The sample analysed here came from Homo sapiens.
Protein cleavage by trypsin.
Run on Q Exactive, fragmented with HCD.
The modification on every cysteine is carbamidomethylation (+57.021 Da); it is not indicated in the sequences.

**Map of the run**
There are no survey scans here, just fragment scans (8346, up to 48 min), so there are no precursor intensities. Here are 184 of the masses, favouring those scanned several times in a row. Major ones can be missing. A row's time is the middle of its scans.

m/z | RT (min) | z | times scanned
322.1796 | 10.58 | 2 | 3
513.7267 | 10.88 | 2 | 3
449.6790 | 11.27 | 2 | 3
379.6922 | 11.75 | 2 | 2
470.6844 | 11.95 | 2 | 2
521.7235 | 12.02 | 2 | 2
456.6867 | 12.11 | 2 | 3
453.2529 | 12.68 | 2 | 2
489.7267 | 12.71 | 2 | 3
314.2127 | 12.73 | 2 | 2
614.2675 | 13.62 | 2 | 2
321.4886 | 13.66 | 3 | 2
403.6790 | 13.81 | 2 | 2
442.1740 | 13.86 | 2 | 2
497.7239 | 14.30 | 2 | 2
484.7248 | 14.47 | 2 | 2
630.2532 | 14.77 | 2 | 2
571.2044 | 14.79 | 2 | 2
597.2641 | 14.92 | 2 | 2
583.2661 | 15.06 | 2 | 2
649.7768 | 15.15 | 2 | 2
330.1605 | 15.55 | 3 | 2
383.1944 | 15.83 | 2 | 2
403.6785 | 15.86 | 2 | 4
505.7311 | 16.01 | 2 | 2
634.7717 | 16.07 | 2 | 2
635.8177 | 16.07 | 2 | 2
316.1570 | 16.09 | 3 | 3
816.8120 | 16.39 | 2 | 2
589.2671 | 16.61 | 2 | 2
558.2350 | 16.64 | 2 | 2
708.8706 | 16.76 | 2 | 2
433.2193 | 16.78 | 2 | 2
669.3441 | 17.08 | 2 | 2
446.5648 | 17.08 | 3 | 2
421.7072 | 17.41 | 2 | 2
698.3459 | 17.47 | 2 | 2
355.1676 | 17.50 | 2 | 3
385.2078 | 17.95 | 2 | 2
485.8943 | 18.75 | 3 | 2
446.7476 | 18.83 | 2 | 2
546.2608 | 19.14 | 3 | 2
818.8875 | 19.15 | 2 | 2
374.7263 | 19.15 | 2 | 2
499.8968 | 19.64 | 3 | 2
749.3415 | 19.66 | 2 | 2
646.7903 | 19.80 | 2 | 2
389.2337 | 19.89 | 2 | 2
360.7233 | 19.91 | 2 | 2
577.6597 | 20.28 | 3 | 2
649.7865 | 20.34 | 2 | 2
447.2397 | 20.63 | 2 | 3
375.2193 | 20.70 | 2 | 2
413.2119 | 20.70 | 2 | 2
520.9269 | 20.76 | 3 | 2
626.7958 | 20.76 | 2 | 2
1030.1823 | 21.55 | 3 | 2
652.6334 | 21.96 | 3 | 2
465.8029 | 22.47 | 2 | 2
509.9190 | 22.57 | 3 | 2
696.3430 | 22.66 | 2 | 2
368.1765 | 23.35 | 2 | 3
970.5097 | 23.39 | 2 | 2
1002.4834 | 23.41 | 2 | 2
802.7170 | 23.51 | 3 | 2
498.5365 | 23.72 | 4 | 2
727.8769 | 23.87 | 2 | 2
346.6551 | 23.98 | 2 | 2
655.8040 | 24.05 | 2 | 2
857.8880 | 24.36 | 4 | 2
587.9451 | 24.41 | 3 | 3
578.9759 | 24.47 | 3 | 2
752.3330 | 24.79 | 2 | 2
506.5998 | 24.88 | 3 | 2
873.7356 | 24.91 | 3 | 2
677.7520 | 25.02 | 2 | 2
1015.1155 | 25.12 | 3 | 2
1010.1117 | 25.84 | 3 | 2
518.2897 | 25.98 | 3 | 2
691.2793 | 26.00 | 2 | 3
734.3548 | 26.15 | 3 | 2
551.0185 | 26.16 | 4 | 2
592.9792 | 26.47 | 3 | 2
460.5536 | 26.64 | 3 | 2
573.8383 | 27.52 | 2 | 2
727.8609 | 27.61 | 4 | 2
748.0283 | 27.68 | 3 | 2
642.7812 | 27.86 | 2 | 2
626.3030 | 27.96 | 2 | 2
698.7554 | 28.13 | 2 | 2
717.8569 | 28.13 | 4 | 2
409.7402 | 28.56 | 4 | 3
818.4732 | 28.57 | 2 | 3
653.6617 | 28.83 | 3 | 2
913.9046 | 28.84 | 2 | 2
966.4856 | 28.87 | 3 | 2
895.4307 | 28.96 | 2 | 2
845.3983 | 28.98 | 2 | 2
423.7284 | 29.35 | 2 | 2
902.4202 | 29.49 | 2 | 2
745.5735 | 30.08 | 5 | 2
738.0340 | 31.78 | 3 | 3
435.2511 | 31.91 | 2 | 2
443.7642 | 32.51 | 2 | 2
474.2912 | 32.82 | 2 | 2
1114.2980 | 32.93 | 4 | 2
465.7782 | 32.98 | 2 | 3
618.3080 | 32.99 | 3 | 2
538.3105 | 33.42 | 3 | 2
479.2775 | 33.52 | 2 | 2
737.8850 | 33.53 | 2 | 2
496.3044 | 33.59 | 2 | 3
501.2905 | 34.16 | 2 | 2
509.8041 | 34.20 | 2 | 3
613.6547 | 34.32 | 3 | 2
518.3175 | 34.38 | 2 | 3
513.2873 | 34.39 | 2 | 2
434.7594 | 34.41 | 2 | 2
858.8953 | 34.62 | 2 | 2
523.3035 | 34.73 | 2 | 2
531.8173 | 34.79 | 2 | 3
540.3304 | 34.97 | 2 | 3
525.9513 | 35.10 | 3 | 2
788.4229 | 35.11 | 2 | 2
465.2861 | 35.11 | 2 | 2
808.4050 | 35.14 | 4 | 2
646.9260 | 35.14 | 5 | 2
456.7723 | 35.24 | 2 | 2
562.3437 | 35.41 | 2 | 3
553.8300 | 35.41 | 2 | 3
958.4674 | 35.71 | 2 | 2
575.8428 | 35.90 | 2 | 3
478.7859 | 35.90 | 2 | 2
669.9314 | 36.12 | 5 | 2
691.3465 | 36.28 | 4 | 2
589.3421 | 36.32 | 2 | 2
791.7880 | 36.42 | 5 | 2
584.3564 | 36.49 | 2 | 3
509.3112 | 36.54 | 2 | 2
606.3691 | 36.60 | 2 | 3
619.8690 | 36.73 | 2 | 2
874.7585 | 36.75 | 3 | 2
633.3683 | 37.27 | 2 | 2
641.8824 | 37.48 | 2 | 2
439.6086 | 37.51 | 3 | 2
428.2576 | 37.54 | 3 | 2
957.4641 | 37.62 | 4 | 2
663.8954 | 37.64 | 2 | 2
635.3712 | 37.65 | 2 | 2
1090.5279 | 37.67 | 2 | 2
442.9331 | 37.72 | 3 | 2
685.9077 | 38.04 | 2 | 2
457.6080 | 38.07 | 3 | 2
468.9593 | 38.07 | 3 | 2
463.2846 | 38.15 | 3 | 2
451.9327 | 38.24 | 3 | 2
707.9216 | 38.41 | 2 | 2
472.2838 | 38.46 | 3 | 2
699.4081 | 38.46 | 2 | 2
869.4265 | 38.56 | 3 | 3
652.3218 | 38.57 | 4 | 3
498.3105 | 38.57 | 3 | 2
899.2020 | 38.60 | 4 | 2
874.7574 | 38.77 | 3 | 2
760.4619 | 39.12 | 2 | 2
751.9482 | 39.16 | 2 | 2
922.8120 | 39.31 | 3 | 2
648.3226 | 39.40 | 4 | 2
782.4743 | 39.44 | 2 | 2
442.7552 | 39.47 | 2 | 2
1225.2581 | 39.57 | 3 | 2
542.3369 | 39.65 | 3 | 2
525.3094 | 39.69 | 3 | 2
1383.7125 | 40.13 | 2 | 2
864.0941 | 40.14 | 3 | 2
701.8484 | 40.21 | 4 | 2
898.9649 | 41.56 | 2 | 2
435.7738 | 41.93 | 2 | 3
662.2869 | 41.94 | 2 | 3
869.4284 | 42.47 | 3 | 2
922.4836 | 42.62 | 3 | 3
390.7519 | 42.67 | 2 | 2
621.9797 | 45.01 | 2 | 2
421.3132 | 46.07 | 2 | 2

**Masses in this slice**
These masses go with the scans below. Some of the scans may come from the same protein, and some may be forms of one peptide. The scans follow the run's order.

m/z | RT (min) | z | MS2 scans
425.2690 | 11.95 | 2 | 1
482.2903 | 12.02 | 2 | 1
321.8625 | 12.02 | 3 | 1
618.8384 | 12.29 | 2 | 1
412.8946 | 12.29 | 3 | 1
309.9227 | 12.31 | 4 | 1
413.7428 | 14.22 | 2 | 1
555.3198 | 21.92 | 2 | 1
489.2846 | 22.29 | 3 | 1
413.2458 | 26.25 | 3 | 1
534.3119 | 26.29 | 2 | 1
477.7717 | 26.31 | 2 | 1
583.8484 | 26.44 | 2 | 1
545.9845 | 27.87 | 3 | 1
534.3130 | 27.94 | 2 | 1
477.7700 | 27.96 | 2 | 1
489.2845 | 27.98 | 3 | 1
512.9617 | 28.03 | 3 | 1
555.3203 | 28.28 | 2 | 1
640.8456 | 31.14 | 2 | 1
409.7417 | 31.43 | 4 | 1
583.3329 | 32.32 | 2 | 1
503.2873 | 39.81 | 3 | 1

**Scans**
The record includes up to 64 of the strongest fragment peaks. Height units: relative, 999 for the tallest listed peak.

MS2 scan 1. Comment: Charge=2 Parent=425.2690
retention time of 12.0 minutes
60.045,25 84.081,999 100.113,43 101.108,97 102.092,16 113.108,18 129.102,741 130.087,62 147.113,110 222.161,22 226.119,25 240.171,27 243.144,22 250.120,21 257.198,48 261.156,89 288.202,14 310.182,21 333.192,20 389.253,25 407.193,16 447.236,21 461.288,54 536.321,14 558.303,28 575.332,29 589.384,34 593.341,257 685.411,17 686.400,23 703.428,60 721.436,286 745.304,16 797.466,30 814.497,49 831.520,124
Assignment: KKGFKNK
Confidence: 0.99
Source protein: Partner and localizer of BRCA2 (PALB2, Q86YC2)
Peak annotations:
84.081 imm. K-NH3
101.108 a1+
129.102 y1-H2O+
130.087 y1-NH3+
147.113 y1+
240.171 b2-NH3+
243.144 y2-H2O+
257.198 b2+
261.156 y2+
333.192 internal KGF
389.253 y3+
447.236 internal GFKN
461.288 b4+
536.321 y4+
589.384 b5+
593.341 y5+
685.411 b6-H2O+
686.400 b6-NH3+
703.428 b6+
721.436 y6+

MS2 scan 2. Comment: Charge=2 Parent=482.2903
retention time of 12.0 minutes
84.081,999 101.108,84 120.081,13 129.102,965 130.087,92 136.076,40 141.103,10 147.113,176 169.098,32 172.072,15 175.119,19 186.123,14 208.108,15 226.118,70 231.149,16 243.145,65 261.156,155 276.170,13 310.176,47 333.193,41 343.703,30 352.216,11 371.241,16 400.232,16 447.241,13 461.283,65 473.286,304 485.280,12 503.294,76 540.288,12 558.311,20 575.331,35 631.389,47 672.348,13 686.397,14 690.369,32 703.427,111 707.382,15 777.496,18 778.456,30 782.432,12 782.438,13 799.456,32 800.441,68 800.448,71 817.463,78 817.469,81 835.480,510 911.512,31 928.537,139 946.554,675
Assignment: KGFKNKNK
Confidence: 0.99
Source protein: Partner and localizer of BRCA2 (PALB2, Q86YC2)
Peak annotations:
84.081 imm. K-NH3
101.108 a1+
120.081 imm. F
129.102 y1-H2O+
130.087 y1-NH3+
147.113 y1+
169.098 b2-NH3+
186.123 b2+
231.149 b4++
243.145 y2-H2O+
261.156 y2+
333.193 b3+
343.703 b6-NH3++
352.216 b6++
371.241 y3-H2O+
400.232 b7-H2O++
461.283 b4+
473.286 precursor-H2O++
485.280 y4-H2O+
503.294 y4+
575.331 b5+
631.389 y5+
686.397 b6-NH3+
703.427 b6+
778.456 y6+
799.456 b7-H2O+
800.441 b7-NH3+
817.469 b7+
835.480 y7+

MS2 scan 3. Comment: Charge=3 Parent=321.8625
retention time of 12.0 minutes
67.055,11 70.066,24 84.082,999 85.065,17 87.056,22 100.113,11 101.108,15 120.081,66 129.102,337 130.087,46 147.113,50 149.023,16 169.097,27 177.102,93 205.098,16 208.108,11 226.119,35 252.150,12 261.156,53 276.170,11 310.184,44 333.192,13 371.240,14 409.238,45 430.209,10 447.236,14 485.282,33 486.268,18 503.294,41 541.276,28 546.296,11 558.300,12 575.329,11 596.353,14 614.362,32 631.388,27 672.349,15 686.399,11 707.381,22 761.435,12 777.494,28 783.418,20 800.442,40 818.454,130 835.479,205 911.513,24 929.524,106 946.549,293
The same neutral mass as scan 2, at another charge and at about the same time. Shared peaks include that scan's b3+, b5+, y1+, y2+, y4+, y5+ and y7+.
Assignment: KGFKNKNK
Confidence: 0.99
Source protein: Partner and localizer of BRCA2 (PALB2, Q86YC2)
Peak annotations:
84.082 imm. K-NH3
87.056 imm. N
101.108 a1+
120.081 imm. F
129.102 y1-H2O+
130.087 y1-NH3+
147.113 y1+
169.097 b2-NH3+
252.150 y4++
261.156 y2+
333.192 b3+
371.240 y3-H2O+
409.238 b7++
447.236 internal GFKN
485.282 y4-H2O+
486.268 y4-NH3+
503.294 y4+
558.300 b5-NH3+
575.329 b5+
614.362 y5-NH3+
631.388 y5+
686.399 b6-NH3+
761.435 y6-NH3+
800.442 b7-NH3+
818.454 y7-NH3+
835.479 y7+

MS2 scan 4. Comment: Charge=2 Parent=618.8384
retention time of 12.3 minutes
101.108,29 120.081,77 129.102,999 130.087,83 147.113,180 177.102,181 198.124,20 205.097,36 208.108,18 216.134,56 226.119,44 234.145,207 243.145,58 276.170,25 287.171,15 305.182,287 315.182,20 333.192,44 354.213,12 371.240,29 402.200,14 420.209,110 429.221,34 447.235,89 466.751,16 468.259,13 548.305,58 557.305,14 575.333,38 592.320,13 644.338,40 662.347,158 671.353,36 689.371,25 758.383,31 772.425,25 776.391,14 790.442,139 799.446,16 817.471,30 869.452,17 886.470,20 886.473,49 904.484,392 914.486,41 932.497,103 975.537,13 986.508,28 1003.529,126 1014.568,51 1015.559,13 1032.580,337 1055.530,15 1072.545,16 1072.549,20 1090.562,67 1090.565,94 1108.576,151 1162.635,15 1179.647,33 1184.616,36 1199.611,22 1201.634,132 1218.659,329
Assignment: GFKNKNKDASK
Confidence: 0.99
Source protein: Partner and localizer of BRCA2 (PALB2, Q86YC2)
Peak annotations:
101.108 imm. K
120.081 imm. F
129.102 y1-H2O+
130.087 y1-NH3+
147.113 y1+
177.102 a2+
205.097 b2+
216.134 y2-H2O+
234.145 y2+
243.145 internal KN
276.170 internal FK
287.171 y3-H2O+
305.182 y3+
315.182 b3-H2O+
333.192 b3+
371.240 internal KNK
402.200 y4-H2O+
420.209 y4+
429.221 b4-H2O+
447.235 b4+
466.751 b8++
548.305 y5+
575.333 b5+
644.338 y6-H2O+
662.347 y6+
689.371 b6+
772.425 y7-H2O+
790.442 y7+
817.471 b7+
886.473 y8-H2O+
904.484 y8+
914.486 b8-H2O+
932.497 b8+
975.537 a9+
986.508 b9-NH3+
1003.529 b9+
1014.568 y9-H2O+
1015.559 y9-NH3+
1032.580 y9+
1072.549 b10-H2O+
1090.565 b10+
1179.647 y10+

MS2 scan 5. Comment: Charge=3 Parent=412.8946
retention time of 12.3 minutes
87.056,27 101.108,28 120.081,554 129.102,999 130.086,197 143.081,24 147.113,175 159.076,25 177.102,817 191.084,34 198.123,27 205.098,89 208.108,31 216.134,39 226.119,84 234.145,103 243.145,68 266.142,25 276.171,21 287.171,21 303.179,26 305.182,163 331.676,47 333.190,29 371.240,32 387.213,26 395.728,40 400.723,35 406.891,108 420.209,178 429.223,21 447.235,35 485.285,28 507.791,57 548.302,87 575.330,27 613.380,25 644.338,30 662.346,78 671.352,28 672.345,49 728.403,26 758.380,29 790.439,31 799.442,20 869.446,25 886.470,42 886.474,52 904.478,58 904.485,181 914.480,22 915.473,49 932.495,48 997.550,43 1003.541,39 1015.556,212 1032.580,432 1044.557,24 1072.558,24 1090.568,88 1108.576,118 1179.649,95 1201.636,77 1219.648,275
Same neutral mass as scan 4, in a different charge state and at about the same time. The peaks in common include that scan's y3+, y4+, y5+, y6+, y7+, y8+, y9+ and y10+.
Assignment: GFKNKNKDASK
Confidence: 0.99
Source protein: Partner and localizer of BRCA2 (PALB2, Q86YC2)
Peak annotations:
87.056 imm. N
101.108 imm. K
120.081 imm. F
129.102 y1-H2O+
130.086 y1-NH3+
147.113 y1+
159.076 internal AS
177.102 a2+
205.098 b2+
216.134 y2-H2O+
234.145 y2+
243.145 internal KN
266.142 y5-NH3++
276.171 internal FK
287.171 y3-H2O+
305.182 y3+
331.676 y6++
333.190 b3+
371.240 internal KNK
387.213 y7-NH3++
395.728 y7++
400.723 b7-NH3++
406.891 precursor-H2O+++
420.209 y4+
429.223 b4-H2O+
447.235 b4+
485.285 internal KNKN
507.791 y9-H2O++
548.302 y5+
575.330 b5+
644.338 y6-H2O+
662.346 y6+
672.345 b6-NH3+
790.439 y7+
886.474 y8-H2O+
904.485 y8+
914.480 b8-H2O+
915.473 b8-NH3+
932.495 b8+
1003.541 b9+
1015.556 y9-NH3+
1032.580 y9+
1072.558 b10-H2O+
1090.568 b10+
1179.649 y10+

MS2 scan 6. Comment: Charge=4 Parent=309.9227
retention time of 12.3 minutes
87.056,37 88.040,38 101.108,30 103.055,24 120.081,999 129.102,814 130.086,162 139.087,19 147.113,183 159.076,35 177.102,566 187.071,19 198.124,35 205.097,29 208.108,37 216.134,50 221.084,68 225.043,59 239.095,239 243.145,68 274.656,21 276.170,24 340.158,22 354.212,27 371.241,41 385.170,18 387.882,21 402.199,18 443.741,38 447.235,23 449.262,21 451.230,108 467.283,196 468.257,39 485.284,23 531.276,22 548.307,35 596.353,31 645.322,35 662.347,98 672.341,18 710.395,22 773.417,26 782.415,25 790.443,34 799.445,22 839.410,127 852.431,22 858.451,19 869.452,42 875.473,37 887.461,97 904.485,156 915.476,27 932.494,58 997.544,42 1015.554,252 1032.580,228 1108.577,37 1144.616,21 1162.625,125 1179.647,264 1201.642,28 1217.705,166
Same neutral mass as scan 5, at another charge and at about the same time. Recurring here: that scan's b8+, y1+, y5+, y6+, y7+, y8+, y9+ and y10+.
Assignment: GFKNKNKDASK
Confidence: 0.99
Source protein: Partner and localizer of BRCA2 (PALB2, Q86YC2)
Peak annotations:
87.056 imm. N
88.040 imm. D
101.108 imm. K
120.081 imm. F
129.102 y1-H2O+
130.086 y1-NH3+
147.113 y1+
159.076 internal AS
177.102 a2+
187.071 internal DA
205.097 b2+
216.134 y2-H2O+
243.145 internal KN
274.656 y5++
276.170 internal FK
371.241 internal KNK
402.199 y4-H2O+
443.741 y8-H2O++
447.235 b4+
485.284 internal KNKN
531.276 y5-NH3+
548.307 y5+
645.322 y6-NH3+
662.347 y6+
672.341 b6-NH3+
773.417 y7-NH3+
790.443 y7+
887.461 y8-NH3+
904.485 y8+
915.476 b8-NH3+
932.494 b8+
1015.554 y9-NH3+
1032.580 y9+
1162.625 y10-NH3+
1179.647 y10+

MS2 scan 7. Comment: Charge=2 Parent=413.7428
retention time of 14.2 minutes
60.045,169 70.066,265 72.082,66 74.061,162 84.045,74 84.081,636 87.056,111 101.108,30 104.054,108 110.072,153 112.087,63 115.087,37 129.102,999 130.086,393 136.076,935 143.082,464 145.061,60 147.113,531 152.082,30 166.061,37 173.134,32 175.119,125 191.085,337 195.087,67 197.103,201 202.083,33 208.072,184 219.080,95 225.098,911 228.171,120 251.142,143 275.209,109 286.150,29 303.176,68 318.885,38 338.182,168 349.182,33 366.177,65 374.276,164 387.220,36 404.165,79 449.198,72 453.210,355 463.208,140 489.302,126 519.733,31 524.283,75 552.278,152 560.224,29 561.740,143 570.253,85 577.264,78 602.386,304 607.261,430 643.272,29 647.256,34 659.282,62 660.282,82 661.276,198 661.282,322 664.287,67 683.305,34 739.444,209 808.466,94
Assignment: SHLDVKK
Confidence: 0.99
Source protein: Partner and localizer of BRCA2 (PALB2, Q86YC2)
Peak annotations:
60.045 a1+
72.082 imm. V
84.081 imm. K-NH3
101.108 imm. K
110.072 imm. H
129.102 y1-H2O+
130.086 y1-NH3+
147.113 y1+
197.103 a2+
225.098 b2+
275.209 y2+
338.182 b3+
366.177 internal HLD
374.276 y3+
453.210 b4+
489.302 y4+
524.283 a5+
552.278 b5+
602.386 y5+
739.444 y6+

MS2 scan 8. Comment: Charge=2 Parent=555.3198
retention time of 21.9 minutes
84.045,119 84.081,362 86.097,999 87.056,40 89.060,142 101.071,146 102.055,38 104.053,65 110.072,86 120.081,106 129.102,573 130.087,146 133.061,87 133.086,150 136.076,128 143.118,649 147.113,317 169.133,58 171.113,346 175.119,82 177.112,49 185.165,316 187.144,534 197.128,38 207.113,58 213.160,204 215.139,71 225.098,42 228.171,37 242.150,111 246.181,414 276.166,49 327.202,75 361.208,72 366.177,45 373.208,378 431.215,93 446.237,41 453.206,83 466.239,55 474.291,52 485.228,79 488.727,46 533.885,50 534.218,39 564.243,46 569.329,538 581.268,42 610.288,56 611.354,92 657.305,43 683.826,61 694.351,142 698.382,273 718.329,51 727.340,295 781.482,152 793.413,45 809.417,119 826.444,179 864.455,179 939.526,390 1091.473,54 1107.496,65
Assignment: AVIQSHLDVK
Confidence: 0.99
Source protein: Partner and localizer of BRCA2 (PALB2, Q86YC2)
Peak annotations:
84.045 imm. Q-NH3
84.081 imm. K-NH3
86.097 imm. L/I
101.071 imm. Q
110.072 imm. H
129.102 y1-H2O+
130.087 y1-NH3+
143.118 a2+
147.113 y1+
171.113 b2+
185.165 internal VI-CO
213.160 internal VI
225.098 internal SH
228.171 y2-H2O+
242.150 internal IQ
246.181 y2+
361.208 y3+
366.177 internal HLD
453.206 internal SHLD
466.239 internal IQSH
474.291 y4+
611.354 y5+
698.382 y6+
809.417 y7-NH3+
826.444 y7+
864.455 b8+
939.526 y8+

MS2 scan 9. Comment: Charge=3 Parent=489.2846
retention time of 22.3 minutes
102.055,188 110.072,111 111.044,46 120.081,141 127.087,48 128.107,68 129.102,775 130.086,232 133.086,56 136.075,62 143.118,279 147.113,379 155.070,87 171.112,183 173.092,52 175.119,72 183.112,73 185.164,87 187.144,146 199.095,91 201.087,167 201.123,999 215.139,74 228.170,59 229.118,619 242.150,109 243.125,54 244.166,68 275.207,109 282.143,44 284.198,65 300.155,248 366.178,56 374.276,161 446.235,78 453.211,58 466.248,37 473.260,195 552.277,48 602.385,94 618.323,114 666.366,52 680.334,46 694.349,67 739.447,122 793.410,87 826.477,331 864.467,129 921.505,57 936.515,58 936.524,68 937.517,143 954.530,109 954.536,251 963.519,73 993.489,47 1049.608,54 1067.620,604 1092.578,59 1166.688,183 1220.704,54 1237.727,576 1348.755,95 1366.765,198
Compared with scan 7, the neutral mass is about 639.36 Da heavier. The peaks in common include scan 7's y1+, y2+, y3+, y5+ and y6+.
Assignment: VEAVIQSHLDVKK
Confidence: 0.99
Source protein: Partner and localizer of BRCA2 (PALB2, Q86YC2)
Peak annotations:
102.055 imm. E
110.072 imm. H
129.102 y1-H2O+
130.086 y1-NH3+
143.118 internal AV-CO
147.113 y1+
171.112 internal AV
173.092 internal EA-CO
201.087 internal EA
201.123 a2+
228.170 internal VK
229.118 b2+
242.150 internal IQ
275.207 y2+
282.143 b3-H2O+
284.198 internal AVI
300.155 b3+
366.178 internal HLD
374.276 y3+
453.211 internal SHLD
602.385 y5+
739.447 y6+
826.477 y7+
936.524 y8-H2O+
937.517 y8-NH3+
954.536 y8+
1049.608 y9-H2O+
1067.620 y9+
1166.688 y10+
1220.704 y11-NH3+
1237.727 y11+
1348.755 y12-H2O+
1366.765 y12+

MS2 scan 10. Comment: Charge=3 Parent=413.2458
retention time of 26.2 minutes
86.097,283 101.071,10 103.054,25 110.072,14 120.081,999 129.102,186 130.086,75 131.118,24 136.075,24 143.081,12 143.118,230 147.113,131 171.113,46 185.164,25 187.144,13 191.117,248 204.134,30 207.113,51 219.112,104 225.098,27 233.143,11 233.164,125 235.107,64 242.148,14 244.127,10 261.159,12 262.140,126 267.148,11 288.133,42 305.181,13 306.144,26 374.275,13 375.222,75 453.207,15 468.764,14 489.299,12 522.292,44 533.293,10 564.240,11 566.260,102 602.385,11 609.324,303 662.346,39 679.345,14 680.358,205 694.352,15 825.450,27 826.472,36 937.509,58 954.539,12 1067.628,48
Compared with scan 8, this peptide measures about 128.09 Da heavier. Shared peaks include that scan's b2+ and y1+. Moved by the same mass: scan 8's y2+ to 374.275 (y3+ here), y3+ to 489.299 (y4+ here), y4+ to 602.385 (y5+ here), y6+ to 826.472 (y7+ here), y7+ to 954.539 (y8+ here).
Assignment: AVIQSHLDVKK
Confidence: 0.99
Source protein: Partner and localizer of BRCA2 (PALB2, Q86YC2)
Peak annotations:
86.097 imm. L/I
101.071 imm. Q
110.072 imm. H
129.102 y1-H2O+
130.086 y1-NH3+
143.118 a2+
147.113 y1+
171.113 b2+
374.275 y3+
375.222 b7++
453.207 internal SHLD
468.764 y8-H2O++
489.299 y4+
602.385 y5+
826.472 y7+
937.509 y8-NH3+
954.539 y8+
1067.628 y9+

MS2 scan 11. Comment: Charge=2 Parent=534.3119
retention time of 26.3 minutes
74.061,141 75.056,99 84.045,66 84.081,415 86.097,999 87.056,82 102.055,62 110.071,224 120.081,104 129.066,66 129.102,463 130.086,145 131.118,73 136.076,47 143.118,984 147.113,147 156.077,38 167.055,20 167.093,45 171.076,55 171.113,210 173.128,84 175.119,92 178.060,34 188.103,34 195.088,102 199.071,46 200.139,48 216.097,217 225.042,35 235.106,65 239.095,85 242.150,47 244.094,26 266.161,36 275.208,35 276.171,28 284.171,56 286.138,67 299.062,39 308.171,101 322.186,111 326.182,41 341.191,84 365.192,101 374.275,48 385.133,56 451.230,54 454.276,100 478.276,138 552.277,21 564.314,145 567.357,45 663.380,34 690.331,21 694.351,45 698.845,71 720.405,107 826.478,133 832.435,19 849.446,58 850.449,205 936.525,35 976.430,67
Compared with scan 10, this peptide measures about 170.11 Da lighter. Shared peaks include scan 10's y1+, y3+ and y7+.
Assignment: IQSHLDVKK
Confidence: 0.55
Source protein: Partner and localizer of BRCA2 (PALB2, Q86YC2), if the peptide is right
Peak annotations:
84.045 imm. Q-NH3
84.081 imm. K-NH3
86.097 imm. L/I
110.071 imm. H
129.102 y1-H2O+
130.086 y1-NH3+
147.113 y1+
242.150 b2+
275.208 y2+
374.275 y3+
694.351 b6+
826.478 y7+
936.525 y8-H2O+

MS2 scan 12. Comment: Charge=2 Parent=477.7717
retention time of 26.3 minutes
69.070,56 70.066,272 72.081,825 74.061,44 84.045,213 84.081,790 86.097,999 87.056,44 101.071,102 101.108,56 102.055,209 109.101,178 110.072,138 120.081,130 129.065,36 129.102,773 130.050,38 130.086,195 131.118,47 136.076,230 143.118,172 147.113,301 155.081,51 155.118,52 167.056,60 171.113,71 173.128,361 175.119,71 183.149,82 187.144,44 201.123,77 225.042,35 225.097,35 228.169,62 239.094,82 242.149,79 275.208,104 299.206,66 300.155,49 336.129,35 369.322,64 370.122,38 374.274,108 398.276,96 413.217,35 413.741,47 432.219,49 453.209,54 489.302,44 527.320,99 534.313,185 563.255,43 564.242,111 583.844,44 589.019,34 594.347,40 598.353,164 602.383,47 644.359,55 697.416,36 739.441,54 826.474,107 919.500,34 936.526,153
Relative to scan 7, the neutral mass is about 128.06 Da heavier. Recurring here: that scan's y1+, y2+, y3+, y4+, y5+ and y6+.
Assignment: QSHLDVKK
Confidence: 0.99
Source protein: Partner and localizer of BRCA2 (PALB2, Q86YC2)
Peak annotations:
72.081 imm. V
84.045 imm. Q-NH3
84.081 imm. K-NH3
86.097 imm. L/I
101.071 a1+
101.108 imm. K
110.072 imm. H
129.102 y1-H2O+
130.086 y1-NH3+
147.113 y1+
275.208 y2+
336.129 b3-NH3+
374.274 y3+
413.741 y7++
453.209 internal SHLD
489.302 y4+
563.255 b5-H2O+
564.242 b5-NH3+
602.383 y5+
739.441 y6+
826.474 y7+

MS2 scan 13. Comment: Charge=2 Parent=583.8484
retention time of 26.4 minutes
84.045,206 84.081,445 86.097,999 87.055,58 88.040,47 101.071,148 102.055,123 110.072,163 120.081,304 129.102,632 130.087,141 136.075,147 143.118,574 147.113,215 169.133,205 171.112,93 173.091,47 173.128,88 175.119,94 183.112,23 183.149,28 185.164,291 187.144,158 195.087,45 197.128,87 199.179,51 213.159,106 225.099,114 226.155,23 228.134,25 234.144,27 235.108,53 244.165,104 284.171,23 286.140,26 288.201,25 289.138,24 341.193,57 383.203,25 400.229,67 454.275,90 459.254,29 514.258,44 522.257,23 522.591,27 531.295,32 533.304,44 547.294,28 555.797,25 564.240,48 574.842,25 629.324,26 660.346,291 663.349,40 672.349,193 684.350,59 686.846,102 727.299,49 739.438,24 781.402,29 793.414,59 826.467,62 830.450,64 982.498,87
Compared with scan 12, this peptide measures about 212.15 Da heavier. The peaks in common include that scan's y1+, y6+ and y7+.
Assignment: VIQSHLDVKK
Confidence: 0.65
Source protein: Partner and localizer of BRCA2 (PALB2, Q86YC2), if the peptide is right
Peak annotations:
84.045 imm. Q-NH3
84.081 imm. K-NH3
86.097 imm. L/I
88.040 imm. D
101.071 imm. Q
110.072 imm. H
129.102 y1-H2O+
130.087 y1-NH3+
147.113 y1+
185.164 a2+
213.159 b2+
547.294 b5-H2O+
574.842 precursor-H2O++
739.438 y6+
793.414 b7+
826.467 y7+

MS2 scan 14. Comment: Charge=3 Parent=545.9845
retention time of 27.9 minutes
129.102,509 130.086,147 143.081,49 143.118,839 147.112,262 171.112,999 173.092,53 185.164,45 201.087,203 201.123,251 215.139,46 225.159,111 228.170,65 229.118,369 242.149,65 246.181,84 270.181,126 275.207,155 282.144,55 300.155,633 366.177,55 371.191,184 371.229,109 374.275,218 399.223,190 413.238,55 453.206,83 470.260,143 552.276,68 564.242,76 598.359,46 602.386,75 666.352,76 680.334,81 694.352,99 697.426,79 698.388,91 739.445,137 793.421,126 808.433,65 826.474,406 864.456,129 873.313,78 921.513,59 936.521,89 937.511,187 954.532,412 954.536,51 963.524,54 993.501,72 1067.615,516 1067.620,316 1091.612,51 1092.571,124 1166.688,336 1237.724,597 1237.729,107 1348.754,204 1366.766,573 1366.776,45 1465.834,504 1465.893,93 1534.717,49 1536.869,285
Relative to scan 9, the neutral mass is about 170.10 Da heavier. Shared peaks include scan 9's y5+, y6+, y7+, y8+, y9+, y10+, y11+ and y12+. Moved by the same mass: that scan's b2+ to 399.223 (b4+ here), b3+ to 470.260 (b5+ here).
Assignment: VAVEAVIQSHLDVKK
Confidence: 0.99
Source protein: Partner and localizer of BRCA2 (PALB2, Q86YC2)
Peak annotations:
129.102 y1-H2O+
130.086 y1-NH3+
143.118 a2+
147.112 y1+
171.112 b2+
173.092 internal EA-CO
201.087 internal EA
201.123 internal VE-CO
228.170 internal VK
229.118 internal VE
242.149 internal IQ
270.181 b3+
275.207 y2+
282.144 internal AVE-H2O
300.155 internal AVE
366.177 internal HLD
371.191 internal AVEA
371.229 a4+
374.275 y3+
399.223 b4+
413.238 internal EAVI
453.206 internal SHLD
470.260 b5+
602.386 y5+
739.445 y6+
826.474 y7+
936.521 y8-H2O+
937.511 y8-NH3+
954.536 y8+
1067.620 y9+
1166.688 y10+
1237.724 y11+
1348.754 y12-H2O+
1366.766 y12+
1465.834 y13+
1536.869 y14+

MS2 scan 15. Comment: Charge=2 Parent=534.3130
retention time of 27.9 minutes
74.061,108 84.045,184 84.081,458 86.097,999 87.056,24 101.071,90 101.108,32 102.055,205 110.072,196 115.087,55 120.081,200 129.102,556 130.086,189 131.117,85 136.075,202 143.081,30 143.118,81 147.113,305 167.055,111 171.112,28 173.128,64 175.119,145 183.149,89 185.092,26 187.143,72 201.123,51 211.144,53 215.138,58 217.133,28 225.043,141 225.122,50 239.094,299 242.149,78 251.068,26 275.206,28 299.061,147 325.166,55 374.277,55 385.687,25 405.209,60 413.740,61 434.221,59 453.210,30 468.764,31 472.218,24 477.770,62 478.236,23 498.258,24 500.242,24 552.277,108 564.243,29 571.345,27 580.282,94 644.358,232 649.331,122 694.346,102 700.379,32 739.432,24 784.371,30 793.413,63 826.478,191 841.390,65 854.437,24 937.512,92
Compared with scan 12, the neutral mass is about 113.08 Da heavier. Shared peaks include scan 12's y1+, y2+, y3+, y6+, y7+ and y7++.
Assignment: IQSHLDVKK
Confidence: 0.99
Source protein: Partner and localizer of BRCA2 (PALB2, Q86YC2)
Peak annotations:
84.045 imm. Q-NH3
84.081 imm. K-NH3
86.097 imm. L/I
101.071 imm. Q
101.108 imm. K
110.072 imm. H
129.102 y1-H2O+
130.086 y1-NH3+
147.113 y1+
225.122 b2-NH3+
242.149 b2+
275.206 y2+
374.277 y3+
413.740 y7++
453.210 internal SHLD
468.764 y8-H2O++
477.770 y8++
694.346 b6+
739.432 y6+
793.413 b7+
826.478 y7+
937.512 y8-NH3+

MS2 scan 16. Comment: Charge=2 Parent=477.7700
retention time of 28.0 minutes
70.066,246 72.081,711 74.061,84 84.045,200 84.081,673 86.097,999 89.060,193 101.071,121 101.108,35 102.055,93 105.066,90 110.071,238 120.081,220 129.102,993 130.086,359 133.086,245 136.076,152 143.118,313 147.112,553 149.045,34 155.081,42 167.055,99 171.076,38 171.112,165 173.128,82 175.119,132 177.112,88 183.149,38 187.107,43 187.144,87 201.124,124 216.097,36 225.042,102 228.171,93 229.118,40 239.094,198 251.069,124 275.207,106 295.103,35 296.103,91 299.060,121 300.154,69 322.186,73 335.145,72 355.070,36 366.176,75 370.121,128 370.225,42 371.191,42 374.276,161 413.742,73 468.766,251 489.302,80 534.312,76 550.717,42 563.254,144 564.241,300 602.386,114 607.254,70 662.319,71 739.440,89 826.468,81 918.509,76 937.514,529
The same precursor as scan 12, but 2 min later. The peaks in common include that scan's y1+, y2+, y3+, y4+, y5+, y6+, y7+ and y7++.
Assignment: QSHLDVKK
Confidence: 0.99
Source protein: Partner and localizer of BRCA2 (PALB2, Q86YC2)
Peak annotations:
72.081 imm. V
84.045 imm. Q-NH3
84.081 imm. K-NH3
86.097 imm. L/I
101.071 a1+
101.108 imm. K
110.071 imm. H
129.102 y1-H2O+
130.086 y1-NH3+
147.112 y1+
201.124 internal LD-CO
216.097 b2+
228.171 internal VK
229.118 internal LD
275.207 y2+
335.145 b3-H2O+
366.176 internal HLD
370.225 y6++
374.276 y3+
413.742 y7++
468.766 precursor-H2O++
489.302 y4+
563.254 b5-H2O+
564.241 b5-NH3+
602.386 y5+
662.319 b6-H2O+
739.440 y6+
826.468 y7+

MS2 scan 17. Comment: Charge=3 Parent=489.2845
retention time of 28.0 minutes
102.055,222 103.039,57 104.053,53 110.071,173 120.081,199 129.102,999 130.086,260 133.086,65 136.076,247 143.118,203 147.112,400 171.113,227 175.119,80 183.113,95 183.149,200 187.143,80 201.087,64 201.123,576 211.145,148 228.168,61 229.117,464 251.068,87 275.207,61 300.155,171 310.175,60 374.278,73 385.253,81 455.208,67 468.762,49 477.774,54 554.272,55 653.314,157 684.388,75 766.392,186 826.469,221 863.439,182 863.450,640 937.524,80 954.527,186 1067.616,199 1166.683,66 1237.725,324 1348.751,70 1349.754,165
The same precursor as scan 9, but 6 min later. The peaks in common include that scan's y1+, y2+, y3+, y7+, y8+, y9+, y10+ and y11+.
Assignment: VEAVIQSHLDVKK
Confidence: 0.99
Source protein: Partner and localizer of BRCA2 (PALB2, Q86YC2)
Peak annotations:
102.055 imm. E
110.071 imm. H
129.102 y1-H2O+
130.086 y1-NH3+
143.118 internal AV-CO
147.112 y1+
171.113 internal AV
201.087 internal EA
201.123 a2+
228.168 internal VK
229.117 b2+
275.207 y2+
300.155 b3+
374.278 y3+
468.762 y8-H2O++
477.774 y8++
826.469 y7+
954.527 y8+
1067.616 y9+
1166.683 y10+
1237.725 y11+
1348.751 y12-H2O+
1349.754 y12-NH3+

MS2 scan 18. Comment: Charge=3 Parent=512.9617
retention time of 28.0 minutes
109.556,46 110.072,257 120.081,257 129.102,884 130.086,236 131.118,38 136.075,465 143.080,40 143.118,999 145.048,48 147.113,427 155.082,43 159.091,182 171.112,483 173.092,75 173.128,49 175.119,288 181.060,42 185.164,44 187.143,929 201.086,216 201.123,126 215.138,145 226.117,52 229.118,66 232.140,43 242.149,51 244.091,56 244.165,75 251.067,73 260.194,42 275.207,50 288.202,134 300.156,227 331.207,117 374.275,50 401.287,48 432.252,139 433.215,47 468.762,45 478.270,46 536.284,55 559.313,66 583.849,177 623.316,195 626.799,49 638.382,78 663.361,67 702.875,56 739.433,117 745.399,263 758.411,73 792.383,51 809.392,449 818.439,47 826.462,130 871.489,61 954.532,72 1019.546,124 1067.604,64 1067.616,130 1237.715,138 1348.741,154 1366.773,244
Compared with scan 9, this peptide measures about 71.03 Da heavier. Shared peaks include scan 9's y2+, y3+, y6+, y7+, y8+, y9+, y11+ and y12+. Shifted by that mass: that scan's b2+ to 300.156 (b3+ here).
Assignment: AVEAVIQSHLDVKK
Confidence: 0.99
Source protein: Partner and localizer of BRCA2 (PALB2, Q86YC2)
Peak annotations:
110.072 imm. H
129.102 y1-H2O+
130.086 y1-NH3+
143.118 a2+
147.113 y1+
171.112 b2+
275.207 y2+
300.156 b3+
374.275 y3+
468.762 y8-H2O++
583.849 y10++
623.316 b12-NH3++
739.433 y6+
826.462 y7+
954.532 y8+
1067.616 y9+
1237.715 y11+
1348.741 y12-H2O+
1366.773 y12+

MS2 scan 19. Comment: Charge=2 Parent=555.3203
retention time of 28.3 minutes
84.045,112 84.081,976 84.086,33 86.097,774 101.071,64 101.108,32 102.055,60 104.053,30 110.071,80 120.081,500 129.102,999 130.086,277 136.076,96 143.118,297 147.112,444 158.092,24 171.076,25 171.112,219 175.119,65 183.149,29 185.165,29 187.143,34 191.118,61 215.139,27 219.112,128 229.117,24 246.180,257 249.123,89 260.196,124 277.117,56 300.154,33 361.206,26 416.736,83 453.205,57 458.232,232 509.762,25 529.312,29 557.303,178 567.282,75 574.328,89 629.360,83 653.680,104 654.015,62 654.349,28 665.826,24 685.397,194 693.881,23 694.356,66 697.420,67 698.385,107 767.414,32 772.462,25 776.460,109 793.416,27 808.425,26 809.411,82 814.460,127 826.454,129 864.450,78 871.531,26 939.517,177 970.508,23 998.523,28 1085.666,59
Same precursor as scan 8, but 6 min later. The peaks in common include scan 8's b2+, b8+, y1+, y2+, y3+, y6+, y7+ and y8+.
Assignment: AVIQSHLDVK
Confidence: 0.99
Source protein: Partner and localizer of BRCA2 (PALB2, Q86YC2)
Peak annotations:
84.045 imm. Q-NH3
84.081 imm. K-NH3
86.097 imm. L/I
101.071 imm. Q
101.108 imm. K
110.071 imm. H
129.102 y1-H2O+
130.086 y1-NH3+
143.118 a2+
147.112 y1+
171.112 b2+
246.180 y2+
361.206 y3+
453.205 internal SHLD
698.385 y6+
808.425 y7-H2O+
809.411 y7-NH3+
826.454 y7+
864.450 b8+
939.517 y8+

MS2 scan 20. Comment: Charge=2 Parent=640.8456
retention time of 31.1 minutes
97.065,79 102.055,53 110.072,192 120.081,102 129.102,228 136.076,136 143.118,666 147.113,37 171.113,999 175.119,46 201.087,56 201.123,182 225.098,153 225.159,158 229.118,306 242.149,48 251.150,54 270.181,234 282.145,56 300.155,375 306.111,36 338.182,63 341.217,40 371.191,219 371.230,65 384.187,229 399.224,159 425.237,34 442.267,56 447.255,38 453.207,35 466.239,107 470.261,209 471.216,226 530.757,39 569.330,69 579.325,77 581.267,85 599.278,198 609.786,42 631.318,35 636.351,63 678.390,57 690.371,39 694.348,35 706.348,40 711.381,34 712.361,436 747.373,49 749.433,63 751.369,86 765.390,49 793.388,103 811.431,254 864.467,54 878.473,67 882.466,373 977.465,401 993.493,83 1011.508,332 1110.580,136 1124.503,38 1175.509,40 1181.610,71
Against scan 14, this peptide measures about 355.26 Da lighter. The peaks in common include that scan's b2+, b3+, b4+ and b5+. Shifted by that mass: scan 14's y6+ to 384.187 (y3+ here), y7+ to 471.216 (y4+ here), y8+ to 599.278 (y5+ here), y9+ to 712.361 (y6+ here), y10+ to 811.431 (y7+ here).
Assignment: VAVEAVIQSHLD
Confidence: 0.99
Source protein: Partner and localizer of BRCA2 (PALB2, Q86YC2)
Peak annotations:
102.055 imm. E
110.072 imm. H
143.118 a2+
171.113 b2+
201.087 internal EA
225.098 internal SH
229.118 y2-H2O+
242.149 internal IQ
251.150 internal HL
270.181 b3+
282.145 internal AVE-H2O
300.155 internal AVE
338.182 internal SHL
341.217 internal VIQ
371.191 internal AVEA
371.230 a4+
384.187 y3+
399.224 b4+
442.267 a5+
453.207 y4-H2O+
466.239 internal IQSH
470.261 b5+
471.216 y4+
569.330 b6+
581.267 y5-H2O+
599.278 y5+
694.348 y6-H2O+
712.361 y6+
811.431 y7+
882.466 y8+
993.493 y9-H2O+
1011.508 y9+
1110.580 y10+
1181.610 y11+

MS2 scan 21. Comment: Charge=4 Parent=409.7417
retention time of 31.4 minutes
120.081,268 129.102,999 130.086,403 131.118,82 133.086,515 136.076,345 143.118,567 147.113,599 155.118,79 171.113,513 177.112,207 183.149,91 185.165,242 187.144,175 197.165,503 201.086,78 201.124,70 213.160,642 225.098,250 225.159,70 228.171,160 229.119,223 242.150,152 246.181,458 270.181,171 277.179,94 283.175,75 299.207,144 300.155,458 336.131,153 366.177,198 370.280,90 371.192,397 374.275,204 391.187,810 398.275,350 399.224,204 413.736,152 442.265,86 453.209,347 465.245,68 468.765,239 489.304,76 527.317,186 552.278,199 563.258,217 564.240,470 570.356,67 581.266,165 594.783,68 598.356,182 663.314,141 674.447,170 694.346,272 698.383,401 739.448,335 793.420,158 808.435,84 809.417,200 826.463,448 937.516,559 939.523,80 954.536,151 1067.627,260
The same neutral mass as scan 14, in a different charge state, but 4 min later. Shared peaks include that scan's b3+, b4+, y1+, y3+, y6+, y7+, y8+ and y9+.
Assignment: VAVEAVIQSHLDVKK
Confidence: 0.80
Alternatives: KVAVEAVIQSHLDVK 0.20
Source protein: Partner and localizer of BRCA2 (PALB2, Q86YC2), if the peptide is right
Peak annotations (top candidate):
129.102 y1-H2O+
130.086 y1-NH3+
143.118 a2+
147.113 y1+
171.113 b2+
270.181 b3+
300.155 internal AVE
366.177 internal HLD
371.192 internal AVEA
374.275 y3+
399.224 b4+
413.736 y7++
453.209 internal SHLD
465.245 internal HLDV
468.765 y8-H2O++
489.304 y4+
739.448 y6+
826.463 y7+
937.516 y8-NH3+
954.536 y8+
1067.627 y9+

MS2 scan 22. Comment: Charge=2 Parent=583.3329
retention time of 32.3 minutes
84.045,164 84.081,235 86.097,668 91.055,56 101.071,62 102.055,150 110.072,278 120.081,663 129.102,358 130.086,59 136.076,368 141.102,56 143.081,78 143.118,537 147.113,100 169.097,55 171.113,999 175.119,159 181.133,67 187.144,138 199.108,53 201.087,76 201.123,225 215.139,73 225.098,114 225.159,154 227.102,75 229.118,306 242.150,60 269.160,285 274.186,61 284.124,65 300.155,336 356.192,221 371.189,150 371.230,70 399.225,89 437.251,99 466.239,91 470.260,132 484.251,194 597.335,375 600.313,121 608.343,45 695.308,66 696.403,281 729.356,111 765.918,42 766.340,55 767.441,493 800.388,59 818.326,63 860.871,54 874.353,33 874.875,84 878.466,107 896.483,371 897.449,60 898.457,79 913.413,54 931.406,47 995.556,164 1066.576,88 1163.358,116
Compared with scan 20, the neutral mass is about 115.03 Da lighter. Shared peaks include scan 20's b2+, b4+ and b5+. Moved by the same mass: scan 20's y3+ to 269.160 (y2+ here), y4+ to 356.192 (y3+ here), y5+ to 484.251 (y4+ here), y6+ to 597.335 (y5+ here), y7+ to 696.403 (y6+ here).
Assignment: VAVEAVIQSHL
Confidence: 0.99
Source protein: Partner and localizer of BRCA2 (PALB2, Q86YC2)
Peak annotations:
84.045 imm. E-H2O
86.097 imm. L/I
101.071 imm. Q
102.055 imm. E
110.072 imm. H
143.118 a2+
171.113 b2+
201.087 internal EA
201.123 internal VE-CO
225.098 internal SH
229.118 internal VE
242.150 internal IQ
269.160 y2+
300.155 internal AVE
356.192 y3+
371.189 internal AVEA
371.230 a4+
399.225 b4+
466.239 y4-H2O+
470.260 b5+
484.251 y4+
597.335 y5+
696.403 y6+
767.441 y7+
878.466 y8-H2O+
896.483 y8+
995.556 y9+

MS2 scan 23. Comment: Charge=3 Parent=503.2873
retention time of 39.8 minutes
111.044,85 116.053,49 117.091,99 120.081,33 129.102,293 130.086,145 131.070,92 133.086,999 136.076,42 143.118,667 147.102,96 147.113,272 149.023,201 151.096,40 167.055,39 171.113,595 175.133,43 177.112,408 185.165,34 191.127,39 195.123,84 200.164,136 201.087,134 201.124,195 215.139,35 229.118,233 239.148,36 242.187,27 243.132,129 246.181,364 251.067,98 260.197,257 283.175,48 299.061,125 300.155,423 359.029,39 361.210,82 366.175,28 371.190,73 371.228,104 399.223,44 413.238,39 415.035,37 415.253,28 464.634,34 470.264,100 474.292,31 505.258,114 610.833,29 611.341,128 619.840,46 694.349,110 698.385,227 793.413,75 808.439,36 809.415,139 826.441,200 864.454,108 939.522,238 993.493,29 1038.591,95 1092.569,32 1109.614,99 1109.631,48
Compared with scan 14, the neutral mass is about 128.09 Da lighter. Recurring here: that scan's b2+, b4+, b5+ and y1+. Shifted by that mass: scan 14's y3+ to 246.181 (y2+ here), y5+ to 474.292 (y4+ here), y7+ to 698.385 (y6+ here), y8+ to 826.441 (y7+ here), y9+ to 939.522 (y8+ here).
Assignment: VAVEAVIQSHLDVK
Confidence: 0.99
Source protein: Partner and localizer of BRCA2 (PALB2, Q86YC2)
Peak annotations:
129.102 y1-H2O+
130.086 y1-NH3+
143.118 a2+
147.113 y1+
171.113 b2+
242.187 a3+
246.181 y2+
300.155 internal AVE
361.210 y3+
366.175 internal HLD
371.190 internal AVEA
371.228 a4+
399.223 b4+
413.238 internal EAVI
470.264 b5+
474.292 y4+
610.833 y11-H2O++
619.840 y11++
698.385 y6+
809.415 y7-NH3+
826.441 y7+
939.522 y8+
1038.591 y9+
1109.631 y10+

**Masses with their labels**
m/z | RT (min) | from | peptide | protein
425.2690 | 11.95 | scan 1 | KKGFKNK | PALB2
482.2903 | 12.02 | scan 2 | KGFKNKNK | PALB2
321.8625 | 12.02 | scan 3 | KGFKNKNK | PALB2
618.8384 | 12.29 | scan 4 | GFKNKNKDASK | PALB2
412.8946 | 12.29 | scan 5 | GFKNKNKDASK | PALB2
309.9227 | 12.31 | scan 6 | GFKNKNKDASK | PALB2
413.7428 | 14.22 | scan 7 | SHLDVKK | PALB2
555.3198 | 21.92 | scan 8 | AVIQSHLDVK | PALB2
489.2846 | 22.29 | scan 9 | VEAVIQSHLDVKK | PALB2
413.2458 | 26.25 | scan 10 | AVIQSHLDVKK | PALB2
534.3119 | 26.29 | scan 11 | IQSHLDVKK (uncertain) | PALB2, if the peptide is right
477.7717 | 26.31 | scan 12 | QSHLDVKK | PALB2
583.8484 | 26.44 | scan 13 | VIQSHLDVKK (uncertain) | PALB2, if the peptide is right
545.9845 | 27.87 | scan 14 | VAVEAVIQSHLDVKK | PALB2
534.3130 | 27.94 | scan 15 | IQSHLDVKK | PALB2
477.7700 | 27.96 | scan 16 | QSHLDVKK | PALB2
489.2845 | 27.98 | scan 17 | VEAVIQSHLDVKK | PALB2
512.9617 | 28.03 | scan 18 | AVEAVIQSHLDVKK | PALB2
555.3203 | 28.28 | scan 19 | AVIQSHLDVK | PALB2
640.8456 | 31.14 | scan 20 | VAVEAVIQSHLD | PALB2
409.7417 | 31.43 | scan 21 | VAVEAVIQSHLDVKK (uncertain) | PALB2, if the peptide is right
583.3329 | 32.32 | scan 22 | VAVEAVIQSHL | PALB2
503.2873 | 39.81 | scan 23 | VAVEAVIQSHLDVK | PALB2

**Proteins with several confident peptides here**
- Scans 1, 2, 3, 4, 5, 6, 7, 8, 9, 10, 12, 14, 15, 16, 17, 18, 19, 20, 22 and 23: 14 peptides of Partner and localizer of BRCA2 (PALB2, Q86YC2). These scans cover residues 423-449 of its 1186 residues. Scans 11, 13 and 21 may belong here too.